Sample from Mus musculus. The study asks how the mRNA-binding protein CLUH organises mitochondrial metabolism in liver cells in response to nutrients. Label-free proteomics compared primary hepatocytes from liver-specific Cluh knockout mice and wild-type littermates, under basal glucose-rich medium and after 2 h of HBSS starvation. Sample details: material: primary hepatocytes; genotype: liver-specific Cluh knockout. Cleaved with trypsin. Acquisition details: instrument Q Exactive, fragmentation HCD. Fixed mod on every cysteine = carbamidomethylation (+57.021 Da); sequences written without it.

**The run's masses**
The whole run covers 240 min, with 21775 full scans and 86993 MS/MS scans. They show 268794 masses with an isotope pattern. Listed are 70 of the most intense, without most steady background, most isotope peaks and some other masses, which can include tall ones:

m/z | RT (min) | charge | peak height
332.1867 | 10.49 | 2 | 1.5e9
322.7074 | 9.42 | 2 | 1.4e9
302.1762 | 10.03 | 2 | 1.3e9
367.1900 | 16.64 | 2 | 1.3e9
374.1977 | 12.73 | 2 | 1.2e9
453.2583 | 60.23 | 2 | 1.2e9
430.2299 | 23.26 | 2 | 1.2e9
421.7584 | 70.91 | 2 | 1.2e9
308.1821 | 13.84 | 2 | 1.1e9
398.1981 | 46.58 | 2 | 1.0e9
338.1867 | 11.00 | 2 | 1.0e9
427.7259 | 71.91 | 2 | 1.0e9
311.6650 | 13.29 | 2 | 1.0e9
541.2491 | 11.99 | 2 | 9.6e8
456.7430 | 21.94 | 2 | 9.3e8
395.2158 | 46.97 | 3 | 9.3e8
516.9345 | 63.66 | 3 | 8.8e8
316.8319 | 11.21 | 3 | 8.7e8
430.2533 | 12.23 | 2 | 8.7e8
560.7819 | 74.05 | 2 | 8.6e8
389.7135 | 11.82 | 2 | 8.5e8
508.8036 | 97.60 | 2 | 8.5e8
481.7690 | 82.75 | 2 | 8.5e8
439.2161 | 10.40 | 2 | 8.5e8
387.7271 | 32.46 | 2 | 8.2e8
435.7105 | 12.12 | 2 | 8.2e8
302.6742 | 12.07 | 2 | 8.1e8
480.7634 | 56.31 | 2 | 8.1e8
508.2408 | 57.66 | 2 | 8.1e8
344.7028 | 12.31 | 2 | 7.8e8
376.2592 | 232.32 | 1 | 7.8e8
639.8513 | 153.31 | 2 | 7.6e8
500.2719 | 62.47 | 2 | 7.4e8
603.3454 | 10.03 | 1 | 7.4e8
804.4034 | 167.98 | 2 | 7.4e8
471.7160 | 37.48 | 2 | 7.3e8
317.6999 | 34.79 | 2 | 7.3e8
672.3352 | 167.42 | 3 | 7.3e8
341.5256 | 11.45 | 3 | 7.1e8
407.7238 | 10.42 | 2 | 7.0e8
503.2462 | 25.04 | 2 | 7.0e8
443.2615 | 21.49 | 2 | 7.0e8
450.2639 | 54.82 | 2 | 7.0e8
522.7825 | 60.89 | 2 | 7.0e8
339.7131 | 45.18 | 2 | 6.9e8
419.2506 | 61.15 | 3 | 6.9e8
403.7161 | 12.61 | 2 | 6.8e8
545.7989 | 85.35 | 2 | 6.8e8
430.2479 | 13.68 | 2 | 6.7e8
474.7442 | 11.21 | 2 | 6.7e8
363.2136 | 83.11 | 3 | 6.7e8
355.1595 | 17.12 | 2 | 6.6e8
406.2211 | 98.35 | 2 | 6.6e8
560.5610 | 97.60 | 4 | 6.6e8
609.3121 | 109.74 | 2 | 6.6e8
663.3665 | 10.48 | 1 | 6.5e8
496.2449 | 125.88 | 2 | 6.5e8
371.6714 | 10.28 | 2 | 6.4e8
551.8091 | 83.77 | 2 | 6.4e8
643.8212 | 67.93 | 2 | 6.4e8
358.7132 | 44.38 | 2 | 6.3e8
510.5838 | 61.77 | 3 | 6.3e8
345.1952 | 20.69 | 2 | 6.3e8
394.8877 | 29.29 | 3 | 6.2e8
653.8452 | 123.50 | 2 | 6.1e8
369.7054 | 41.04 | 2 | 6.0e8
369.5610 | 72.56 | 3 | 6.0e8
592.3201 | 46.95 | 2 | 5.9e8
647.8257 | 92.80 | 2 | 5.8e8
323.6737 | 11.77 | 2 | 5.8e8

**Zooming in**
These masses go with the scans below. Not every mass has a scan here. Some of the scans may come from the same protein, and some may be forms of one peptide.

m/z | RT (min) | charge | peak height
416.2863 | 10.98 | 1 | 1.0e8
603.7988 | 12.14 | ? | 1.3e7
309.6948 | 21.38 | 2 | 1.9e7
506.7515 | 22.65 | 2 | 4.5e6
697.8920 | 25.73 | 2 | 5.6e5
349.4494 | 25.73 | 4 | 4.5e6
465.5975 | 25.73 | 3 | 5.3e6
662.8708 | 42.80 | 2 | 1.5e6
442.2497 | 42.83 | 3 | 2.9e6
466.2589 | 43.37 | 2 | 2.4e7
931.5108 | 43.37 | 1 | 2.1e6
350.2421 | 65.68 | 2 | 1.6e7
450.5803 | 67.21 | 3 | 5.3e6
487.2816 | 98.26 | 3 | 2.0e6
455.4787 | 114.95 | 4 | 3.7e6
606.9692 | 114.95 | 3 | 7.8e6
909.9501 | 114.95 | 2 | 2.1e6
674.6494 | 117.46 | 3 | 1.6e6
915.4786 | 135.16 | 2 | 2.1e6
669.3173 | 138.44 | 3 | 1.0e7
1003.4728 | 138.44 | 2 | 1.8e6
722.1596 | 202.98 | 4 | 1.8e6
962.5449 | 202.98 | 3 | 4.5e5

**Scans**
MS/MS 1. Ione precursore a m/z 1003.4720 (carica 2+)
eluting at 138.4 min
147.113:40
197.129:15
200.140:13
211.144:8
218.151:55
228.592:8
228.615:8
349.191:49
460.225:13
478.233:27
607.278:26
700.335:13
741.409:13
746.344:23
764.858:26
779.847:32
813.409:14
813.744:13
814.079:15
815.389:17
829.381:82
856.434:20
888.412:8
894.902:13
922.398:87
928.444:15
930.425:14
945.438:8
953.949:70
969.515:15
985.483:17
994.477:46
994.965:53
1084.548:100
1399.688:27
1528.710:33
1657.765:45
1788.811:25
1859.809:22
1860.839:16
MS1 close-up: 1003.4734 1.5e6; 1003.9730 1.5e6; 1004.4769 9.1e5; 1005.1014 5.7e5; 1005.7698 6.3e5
Annotation:
  147.113 y1 +K
  218.151 y2 +A
  349.191 y3 +M
  478.233 y4 +E
  607.278 y5 +E
  922.398 y7 +WE
  953.949 y16^2
  197.129 b2 +VP
  741.409 b7
  856.434 b8 +D
  969.515 b9 +L
  1084.548 b10 +D
  1399.688 b12 +WE
  700.335 b12^2
  1528.710 b13 +E
  764.858 b13^2
  1657.765 b14 +E
  829.381 b14^2
  1788.811 b15 +M
  894.902 b15^2
  1859.809 b16 +A
  930.425 b16^2
  200.140 y2-H2O
  460.225 y4-H2O
  945.438 y16-NH3^2
  994.477 precursor-H2O^2
  994.965 precursor-NH3^2
  211.144 int PL
Peptide call: VPLMSGRDLDWEEEMAK
Match confidence: firm, 99%
Competing matches: -
From: Acyl-CoA synthetase short-chain family member 3, mitochondrial (Acss3, Q14DH7)

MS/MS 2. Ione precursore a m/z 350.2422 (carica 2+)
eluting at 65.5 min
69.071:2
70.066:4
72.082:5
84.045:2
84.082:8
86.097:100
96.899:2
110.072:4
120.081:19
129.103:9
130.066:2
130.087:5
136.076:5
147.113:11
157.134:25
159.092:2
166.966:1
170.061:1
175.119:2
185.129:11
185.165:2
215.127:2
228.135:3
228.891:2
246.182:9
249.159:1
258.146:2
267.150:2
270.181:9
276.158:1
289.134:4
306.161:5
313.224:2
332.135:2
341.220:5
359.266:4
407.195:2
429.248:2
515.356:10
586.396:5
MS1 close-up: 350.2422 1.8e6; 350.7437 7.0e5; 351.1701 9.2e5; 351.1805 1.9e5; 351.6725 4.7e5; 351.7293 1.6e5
Annotation:
  147.113 y1 +K
  246.182 y2 +V
  359.266 y3 +L
  515.356 y5 +GV
  586.396 y6 +A
  185.129 b2 +LA
  341.220 b4 +GV
  129.103 y1-H2O
  130.087 y1-NH3
  157.134 a2
  313.224 a4
  228.135 int AGV
  270.181 int GVL
  72.082 imm(V)
  84.082 imm(K-NH3)
  86.097 imm(L/I)
Peptide call: LAGVLVK
Match confidence: tentative, 60%
Competing matches: LAGVIVK [speculative, 10%]
These differ only by I and L, which have the same mass.
From: Acyl-CoA synthetase short-chain family member 3, mitochondrial (Acss3, Q14DH7) (or a close relative), if the peptide is right

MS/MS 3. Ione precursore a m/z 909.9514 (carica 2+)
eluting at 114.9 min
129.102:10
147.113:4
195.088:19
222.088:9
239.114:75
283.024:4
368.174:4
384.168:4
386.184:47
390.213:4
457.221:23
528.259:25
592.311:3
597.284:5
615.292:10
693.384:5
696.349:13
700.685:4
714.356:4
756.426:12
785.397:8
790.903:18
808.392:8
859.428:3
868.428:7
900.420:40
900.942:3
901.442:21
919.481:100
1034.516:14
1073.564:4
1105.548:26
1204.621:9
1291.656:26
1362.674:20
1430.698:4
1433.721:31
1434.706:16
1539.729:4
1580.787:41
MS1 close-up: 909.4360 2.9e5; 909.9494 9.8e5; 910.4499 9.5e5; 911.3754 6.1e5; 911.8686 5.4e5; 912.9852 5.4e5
Annotation:
  147.113 y1 +K
  390.213 y3 +WG
  693.384 y5 +RF
  919.481 y7 +PE
  1034.516 y8 +D
  1105.548 y9 +A
  1204.621 y10 +V
  1291.656 y11 +S
  1362.674 y12 +A
  1433.721 y13 +A
  1580.787 y14 +F
  790.903 y14^2
  859.428 y15^2 +H
  239.114 b2 +TH
  386.184 b3 +F
  457.221 b4 +A
  528.259 b5 +A
  615.292 b6 +S
  714.356 b7 +V
  785.397 b8 +A
  900.420 b9 +D
  808.392 b14^2
  129.102 y1-H2O
  368.174 b3-H2O
  597.284 b6-H2O
  696.349 b7-H2O
  900.942 precursor-H2O^2
  901.442 precursor-NH3^2
Peptide call: THFAASVADPERFWGK
Match confidence: firm, 99%
Competing matches: -
From: Acyl-CoA synthetase short-chain family member 3, mitochondrial (Acss3, Q14DH7)

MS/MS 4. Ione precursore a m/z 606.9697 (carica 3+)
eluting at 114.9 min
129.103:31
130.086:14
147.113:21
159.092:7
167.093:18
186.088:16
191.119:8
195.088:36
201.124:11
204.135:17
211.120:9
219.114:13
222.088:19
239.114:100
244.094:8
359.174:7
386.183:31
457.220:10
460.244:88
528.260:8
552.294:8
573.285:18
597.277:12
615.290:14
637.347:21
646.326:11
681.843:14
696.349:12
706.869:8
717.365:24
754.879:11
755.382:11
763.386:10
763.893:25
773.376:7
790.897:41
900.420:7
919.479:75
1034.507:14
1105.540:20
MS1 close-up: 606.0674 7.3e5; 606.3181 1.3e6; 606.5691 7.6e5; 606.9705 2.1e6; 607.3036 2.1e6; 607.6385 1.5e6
Same neutral mass as scan 3, in a different charge state and at about the same time. The peaks in common include scan 3's b5, b6, b9, y1, y7, y8, y9 and y14^2.
Annotation:
  147.113 y1 +K
  204.135 y2 +G
  919.479 y7
  460.244 y7^2
  1034.507 y8 +D
  1105.540 y9 +A
  646.326 y11^2 +SV
  681.843 y12^2 +A
  717.365 y13^2 +A
  790.897 y14^2 +F
  573.285 y15^3 +H
  239.114 b2 +TH
  386.183 b3 +F
  457.220 b4 +A
  528.260 b5 +A
  615.290 b6 +S
  900.420 b9 +VAD
  129.103 y1-H2O
  130.086 y1-NH3
  597.277 b6-H2O
  696.349 b7-H2O
  211.120 a2
  191.119 int FA-CO
  219.114 int FA
  773.376 int PERFWG
  159.092 imm(W)
Peptide call: THFAASVADPERFWGK
Match confidence: firm, 99%
Competing matches: -
From: Acyl-CoA synthetase short-chain family member 3, mitochondrial (Acss3, Q14DH7)

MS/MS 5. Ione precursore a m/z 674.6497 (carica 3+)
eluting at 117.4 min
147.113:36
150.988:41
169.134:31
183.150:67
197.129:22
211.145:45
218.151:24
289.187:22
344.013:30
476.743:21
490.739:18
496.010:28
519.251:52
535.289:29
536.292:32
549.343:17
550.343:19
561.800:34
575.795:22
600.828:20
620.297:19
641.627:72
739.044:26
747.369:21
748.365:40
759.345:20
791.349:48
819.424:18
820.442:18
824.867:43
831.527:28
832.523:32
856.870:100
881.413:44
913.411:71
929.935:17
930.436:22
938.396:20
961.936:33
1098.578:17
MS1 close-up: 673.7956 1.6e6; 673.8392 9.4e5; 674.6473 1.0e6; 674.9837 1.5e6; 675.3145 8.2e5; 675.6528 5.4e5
Against scan 1, this peptide measures about 16.00 Da heavier. Shared peaks include that scan's b2, y1 and y2. Moved by the same mass, divided by the ion's charge: that scan's y7 to 938.396, y16^2 to 961.936.
Annotation:
  147.113 y1 +K
  218.151 y2 +A
  938.396 y7
  791.349 y13^2
  856.870 y14^2 +M
  913.411 y15^2 +L
  961.936 y16^2 +P
  641.627 y16^3
  197.129 b2 +VP
  759.345 y13-CH4SO^2
  824.867 y14-CH4SO^2
  881.413 y15-CH4SO^2
  929.935 y16-CH4SO^2
  169.134 a2
  930.436 y16-CH4SO^2+i
Peptide call: VPLMSGRDLDWEEEM(ox)AK
Match confidence: good, 90%
Competing matches: -
From: Acyl-CoA synthetase short-chain family member 3, mitochondrial (Acss3, Q14DH7)

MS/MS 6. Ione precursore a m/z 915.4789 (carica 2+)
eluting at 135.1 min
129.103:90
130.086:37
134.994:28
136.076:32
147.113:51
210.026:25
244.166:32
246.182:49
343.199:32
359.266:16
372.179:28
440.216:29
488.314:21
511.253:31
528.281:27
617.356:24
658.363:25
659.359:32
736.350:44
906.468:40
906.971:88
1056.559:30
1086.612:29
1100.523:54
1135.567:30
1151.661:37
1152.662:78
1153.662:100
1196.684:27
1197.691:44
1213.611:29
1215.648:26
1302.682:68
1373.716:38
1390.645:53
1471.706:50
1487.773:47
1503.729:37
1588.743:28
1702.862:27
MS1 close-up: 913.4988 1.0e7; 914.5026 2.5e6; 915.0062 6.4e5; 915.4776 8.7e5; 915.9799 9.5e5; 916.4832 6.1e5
Annotation:
  147.113 y1 +K
  246.182 y2 +V
  359.266 y3 +I
  488.314 y4 +E
  617.356 y5 +E
  1086.612 y9
  1215.648 y10 +E
  1302.682 y11 +S
  1373.716 y12 +A
  1487.773 y13 +N
  343.199 b3 +KDV
  528.281 b5 +NA
  1100.523 b10
  1213.611 b11 +L
  1471.706 b13 +EE
  736.350 b13^2
  129.103 y1-H2O
  130.086 y1-NH3
  440.216 b4-NH3
  511.253 b5-NH3
  906.468 precursor-H2O^2
  906.971 precursor-NH3^2
  372.179 int LEE
Peptide call: KDVNASEEQVLEEIVK
Match confidence: firm, 99%
Competing matches: -
From: Acyl-CoA synthetase short-chain family member 3, mitochondrial (Acss3, Q14DH7)

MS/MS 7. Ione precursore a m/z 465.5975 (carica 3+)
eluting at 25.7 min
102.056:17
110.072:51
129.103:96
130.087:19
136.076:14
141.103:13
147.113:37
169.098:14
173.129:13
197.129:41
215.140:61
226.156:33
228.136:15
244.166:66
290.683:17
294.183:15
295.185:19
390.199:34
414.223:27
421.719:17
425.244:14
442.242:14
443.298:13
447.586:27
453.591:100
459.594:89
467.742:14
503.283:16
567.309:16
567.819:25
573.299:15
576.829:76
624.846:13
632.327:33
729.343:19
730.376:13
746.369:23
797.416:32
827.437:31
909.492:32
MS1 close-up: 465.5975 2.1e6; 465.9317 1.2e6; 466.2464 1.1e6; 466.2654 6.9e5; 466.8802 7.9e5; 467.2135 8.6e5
Annotation:
  147.113 y1 +K
  244.166 y2 +P
  443.298 y4 +AK
  290.683 y5^2 +H
  576.829 y10^2
  624.846 b11^2
  129.103 y1-H2O
  130.087 y1-NH3
  226.156 y2-H2O
  567.819 y10-H2O^2
  797.416 b7-H2O
  467.742 b8-H2O^2
  567.309 b10-H2O^2
  102.056 a1
  215.140 a2
  459.594 precursor-H2O^3
  110.072 imm(H)
Peptide call: ELSTRIDHAKPK
Match confidence: good, 90%
Competing matches: -
From: Acyl-CoA synthetase short-chain family member 3, mitochondrial (Acss3, Q14DH7)

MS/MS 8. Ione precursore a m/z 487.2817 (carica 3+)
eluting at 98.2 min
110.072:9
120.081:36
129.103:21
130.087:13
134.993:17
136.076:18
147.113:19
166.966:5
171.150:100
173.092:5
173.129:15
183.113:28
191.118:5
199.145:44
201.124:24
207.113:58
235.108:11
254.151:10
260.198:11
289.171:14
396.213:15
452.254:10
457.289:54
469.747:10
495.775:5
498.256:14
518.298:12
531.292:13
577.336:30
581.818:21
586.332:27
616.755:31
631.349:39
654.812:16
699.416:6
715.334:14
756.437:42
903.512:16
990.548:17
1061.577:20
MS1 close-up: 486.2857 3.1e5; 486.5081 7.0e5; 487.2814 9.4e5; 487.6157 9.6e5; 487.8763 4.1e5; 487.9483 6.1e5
Annotation:
  147.113 y1 +K
  457.289 y4 +PGR
  586.332 y5 +E
  699.416 y6 +I
  756.437 y7 +G
  903.512 y8 +F
  452.254 y8^2
  990.548 y9 +S
  495.775 y9^2
  1061.577 y10 +A
  531.292 y10^2
  581.818 y11^2 +T
  631.349 y12^2 +V
  199.145 b2 +VV
  129.103 y1-H2O
  130.087 y1-NH3
  171.150 a2
  173.092 int TA
  173.129 int VT-CO
  183.113 int VT-H2O
  201.124 int VT
  207.113 int SF-CO
  235.108 int SF
  120.081 imm(F)
Peptide call: VVVTASFGIEPGRK
Match confidence: firm, 99%
Competing matches: -
From: Acyl-CoA synthetase short-chain family member 3, mitochondrial (Acss3, Q14DH7)

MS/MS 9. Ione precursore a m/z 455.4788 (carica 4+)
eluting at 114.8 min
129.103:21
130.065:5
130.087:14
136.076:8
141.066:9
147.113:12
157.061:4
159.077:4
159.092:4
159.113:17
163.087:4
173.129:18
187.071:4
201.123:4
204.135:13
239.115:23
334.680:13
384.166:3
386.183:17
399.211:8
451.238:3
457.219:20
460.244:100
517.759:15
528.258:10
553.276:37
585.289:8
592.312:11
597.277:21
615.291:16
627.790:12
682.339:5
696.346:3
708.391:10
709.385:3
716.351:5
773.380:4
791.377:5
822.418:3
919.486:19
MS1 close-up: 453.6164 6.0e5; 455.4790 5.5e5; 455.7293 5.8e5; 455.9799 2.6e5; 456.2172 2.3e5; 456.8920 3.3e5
The same neutral mass as scan 4, at another charge and at about the same time. Recurring here: that scan's b3, b4, b5, b6, y1, y2, y7 and y7^2.
Annotation:
  147.113 y1 +K
  204.135 y2 +G
  822.418 y6
  919.486 y7 +P
  460.244 y7^2
  517.759 y8^2 +D
  553.276 y9^2 +A
  239.115 b2 +TH
  386.183 b3 +F
  457.219 b4 +A
  528.258 b5 +A
  615.291 b6 +S
  129.103 y1-H2O
  130.087 y1-NH3
  451.238 y7-H2O^2
  597.277 b6-H2O
  696.346 b7-H2O
  141.066 int AS-H2O
  159.077 int AS
  187.071 int AD
  716.351 int PERFW
  773.380 int PERFWG
  159.092 imm(W)
Peptide call: THFAASVADPERFWGK
Match confidence: firm, 99%
Competing matches: -
From: Acyl-CoA synthetase short-chain family member 3, mitochondrial (Acss3, Q14DH7)

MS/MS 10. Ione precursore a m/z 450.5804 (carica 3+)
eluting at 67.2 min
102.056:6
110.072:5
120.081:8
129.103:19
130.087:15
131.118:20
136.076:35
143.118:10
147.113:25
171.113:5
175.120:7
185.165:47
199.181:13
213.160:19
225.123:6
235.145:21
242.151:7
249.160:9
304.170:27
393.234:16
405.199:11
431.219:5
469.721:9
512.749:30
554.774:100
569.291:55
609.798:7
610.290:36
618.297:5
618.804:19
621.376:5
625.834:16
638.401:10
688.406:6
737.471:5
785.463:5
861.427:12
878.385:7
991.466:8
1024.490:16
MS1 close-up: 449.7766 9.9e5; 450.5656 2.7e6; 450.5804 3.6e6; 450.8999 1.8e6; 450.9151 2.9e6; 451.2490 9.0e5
Annotation:
  147.113 y1 +K
  618.297 y5
  861.427 y7 +SR
  431.219 y7^2
  1024.490 y8 +Y
  512.749 y8^2
  569.291 y9^2 +I
  625.834 y10^2 +L
  213.160 b2 +VL
  129.103 y1-H2O
  130.087 y1-NH3
  185.165 a2
  102.056 imm(E)
  136.076 imm(Y)
Peptide call: VLIYSRPNMEK
Match confidence: firm, 99%
Competing matches: -
From: Acyl-CoA synthetase short-chain family member 3, mitochondrial (Acss3, Q14DH7)

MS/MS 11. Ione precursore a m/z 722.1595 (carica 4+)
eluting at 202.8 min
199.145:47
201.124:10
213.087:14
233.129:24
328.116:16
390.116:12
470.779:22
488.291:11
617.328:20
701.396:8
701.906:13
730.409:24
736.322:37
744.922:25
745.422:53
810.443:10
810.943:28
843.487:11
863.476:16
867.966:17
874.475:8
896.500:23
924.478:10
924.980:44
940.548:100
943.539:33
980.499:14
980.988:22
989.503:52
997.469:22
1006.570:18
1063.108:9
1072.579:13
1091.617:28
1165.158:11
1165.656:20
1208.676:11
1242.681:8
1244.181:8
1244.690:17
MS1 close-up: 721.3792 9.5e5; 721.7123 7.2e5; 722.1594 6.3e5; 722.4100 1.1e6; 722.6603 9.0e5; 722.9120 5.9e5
Against scan 8, this peptide measures about 1425.79 Da heavier. Recurring here: scan 8's b2. Shifted by that mass, divided by the ion's charge: scan 8's y8^2 to 1165.158 (y20^2 here), y9^2 to 1208.676 (y21^2 here), y10^2 to 1244.181 (y22^2 here).
Annotation:
  488.291 y4
  617.328 y5 +E
  730.409 y6 +L
  843.487 y7 +L
  940.548 y8 +P
  470.779 y8^2
  1006.570 y17^2
  1063.108 y18^2 +I
  1091.617 y19^2 +G
  1165.158 y20^2 +F
  1208.676 y21^2 +S
  1244.181 y22^2 +A
  863.476 y23^3 +T
  896.500 y24^3 +V
  199.145 b2 +VV
  201.124 int VT
  1165.656 y20^2+i
  1244.690 y22^2+i
Peptide call: VVVTASFGIEPGRKVEYIPLLEEALR
Match confidence: firm, 99%
Competing matches: -
From: Acyl-CoA synthetase short-chain family member 3, mitochondrial (Acss3, Q14DH7)

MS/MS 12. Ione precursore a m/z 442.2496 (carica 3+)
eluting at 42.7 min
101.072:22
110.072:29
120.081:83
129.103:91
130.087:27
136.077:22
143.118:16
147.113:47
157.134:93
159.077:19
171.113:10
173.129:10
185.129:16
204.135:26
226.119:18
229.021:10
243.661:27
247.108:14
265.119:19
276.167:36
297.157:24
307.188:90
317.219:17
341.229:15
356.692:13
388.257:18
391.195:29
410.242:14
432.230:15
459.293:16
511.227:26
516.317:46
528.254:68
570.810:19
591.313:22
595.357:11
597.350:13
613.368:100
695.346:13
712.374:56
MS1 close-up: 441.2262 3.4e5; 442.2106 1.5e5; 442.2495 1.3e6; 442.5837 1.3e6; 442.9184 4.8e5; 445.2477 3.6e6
Annotation:
  147.113 y1 +K
  204.135 y2 +G
  317.219 y3 +L
  388.257 y4 +A
  459.293 y5 +A
  516.317 y6 +G
  613.368 y7 +P
  307.188 y7^2
  570.810 y11^2
  185.129 b2 +AI
  341.229 b3 +R
  597.350 b5 +QQ
  712.374 b6 +D
  356.692 b6^2
  129.103 y1-H2O
  130.087 y1-NH3
  695.346 b6-NH3
  157.134 a2
  143.118 int LG-CO
  171.113 int LG
  226.119 int PGA
  297.157 int PGAA
  410.242 int PGAAL
  528.254 int RQQD
  101.072 imm(Q)
Peptide call: AIRQQDPGAALGK
Match confidence: firm, 99%
Competing matches: -
From: Acyl-CoA synthetase short-chain family member 3, mitochondrial (Acss3, Q14DH7)

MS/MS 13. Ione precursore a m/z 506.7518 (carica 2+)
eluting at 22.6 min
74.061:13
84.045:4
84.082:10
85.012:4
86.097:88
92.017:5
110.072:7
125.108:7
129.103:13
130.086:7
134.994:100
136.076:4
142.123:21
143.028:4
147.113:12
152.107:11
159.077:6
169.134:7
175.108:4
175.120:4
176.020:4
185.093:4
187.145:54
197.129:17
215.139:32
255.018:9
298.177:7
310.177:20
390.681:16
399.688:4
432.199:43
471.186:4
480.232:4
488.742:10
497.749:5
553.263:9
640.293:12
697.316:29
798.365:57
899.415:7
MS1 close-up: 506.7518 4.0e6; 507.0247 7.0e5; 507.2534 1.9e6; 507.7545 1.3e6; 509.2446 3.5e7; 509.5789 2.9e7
Annotation:
  147.113 y1 +K
  310.177 y2 +Y
  553.263 y5 +GGE
  640.293 y6 +S
  697.316 y7 +G
  798.365 y8 +T
  399.688 y8^2
  899.415 y9 +T
  215.139 b2 +LT
  129.103 y1-H2O
  130.086 y1-NH3
  390.681 y8-H2O^2
  197.129 b2-H2O
  298.177 b3-H2O
  187.145 a2
  497.749 precursor-H2O^2
  159.077 int TG
  74.061 imm(T)
  84.045 imm(E-H2O)
  84.082 imm(K-NH3)
  86.097 imm(L/I)
  136.076 imm(Y)
Peptide call: LTTGSGGEYK
Match confidence: firm, 99%
Competing matches: -
From: Acyl-CoA synthetase short-chain family member 3, mitochondrial (Acss3, Q14DH7)

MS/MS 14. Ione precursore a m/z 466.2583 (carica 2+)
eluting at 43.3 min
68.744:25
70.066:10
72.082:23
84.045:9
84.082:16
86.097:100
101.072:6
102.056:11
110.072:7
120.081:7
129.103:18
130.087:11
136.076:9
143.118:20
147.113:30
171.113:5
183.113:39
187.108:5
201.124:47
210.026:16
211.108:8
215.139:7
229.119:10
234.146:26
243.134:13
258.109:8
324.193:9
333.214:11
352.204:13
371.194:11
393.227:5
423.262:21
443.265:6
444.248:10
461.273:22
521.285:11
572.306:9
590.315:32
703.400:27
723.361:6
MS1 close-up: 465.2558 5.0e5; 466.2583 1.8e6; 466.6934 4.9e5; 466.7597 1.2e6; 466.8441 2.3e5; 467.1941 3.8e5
Annotation:
  147.113 y1 +K
  234.146 y2 +S
  333.214 y3 +V
  461.273 y4 +Q
  590.315 y5 +E
  703.400 y6 +L
  352.204 y6^2
  229.119 b2 +EV
  129.103 y1-H2O
  130.087 y1-NH3
  443.265 y4-H2O
  444.248 y4-NH3
  572.306 y5-H2O
  393.227 y7-NH3^2
  211.108 b2-H2O
  324.193 b3-H2O
  102.056 a1
  201.124 a2
  187.108 int VS
  215.139 int LE-CO
  243.134 int LE
  258.109 int EQ
  371.194 int LEQ
  72.082 imm(V)
  84.045 imm(E-H2O)
  84.082 imm(K-NH3)
  86.097 imm(L/I)
  101.072 imm(Q)
Peptide call: EVLEQVSK
Match confidence: good, 95%
Competing matches: -
From: Acyl-CoA synthetase short-chain family member 3, mitochondrial (Acss3, Q14DH7)

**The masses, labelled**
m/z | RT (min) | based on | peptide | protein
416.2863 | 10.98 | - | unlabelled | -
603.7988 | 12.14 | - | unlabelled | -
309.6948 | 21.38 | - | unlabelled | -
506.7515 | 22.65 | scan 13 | LTTGSGGEYK | Acss3
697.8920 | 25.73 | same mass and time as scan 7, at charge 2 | ELSTRIDHAKPK | Acss3
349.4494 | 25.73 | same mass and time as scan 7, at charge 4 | ELSTRIDHAKPK | Acss3
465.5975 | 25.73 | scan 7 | ELSTRIDHAKPK | Acss3
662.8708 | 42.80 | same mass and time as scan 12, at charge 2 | AIRQQDPGAALGK | Acss3
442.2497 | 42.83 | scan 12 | AIRQQDPGAALGK | Acss3
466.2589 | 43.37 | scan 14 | EVLEQVSK | Acss3
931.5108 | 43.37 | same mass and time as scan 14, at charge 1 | EVLEQVSK | Acss3
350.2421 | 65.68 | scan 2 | LAGVLVK (uncertain) | Acss3 (or a close relative), if the peptide is right
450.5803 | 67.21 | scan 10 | VLIYSRPNMEK | Acss3
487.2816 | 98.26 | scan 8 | VVVTASFGIEPGRK | Acss3
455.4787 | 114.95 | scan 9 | THFAASVADPERFWGK | Acss3
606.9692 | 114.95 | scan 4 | THFAASVADPERFWGK | Acss3
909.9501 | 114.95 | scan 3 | THFAASVADPERFWGK | Acss3
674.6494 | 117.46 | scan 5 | VPLMSGRDLDWEEEM(ox)AK | Acss3
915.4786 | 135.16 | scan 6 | KDVNASEEQVLEEIVK | Acss3
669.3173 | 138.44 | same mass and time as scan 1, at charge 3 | VPLMSGRDLDWEEEMAK | Acss3
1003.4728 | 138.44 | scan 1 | VPLMSGRDLDWEEEMAK | Acss3
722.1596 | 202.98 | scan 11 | VVVTASFGIEPGRKVEYIPLLEEALR | Acss3
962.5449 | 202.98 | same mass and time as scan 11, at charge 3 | VVVTASFGIEPGRKVEYIPLLEEALR | Acss3

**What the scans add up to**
- Scans 1, 3, 4, 5, 6, 7, 8, 9, 10, 11, 12, 13 and 14: 10 peptides of Acyl-CoA synthetase short-chain family member 3, mitochondrial (Acss3, Q14DH7). These scans cover residues 49-74, 143-150, 201-238, 247-274, 394-406 and 601-616 of its 682 residues. Scan 2 may belong here too.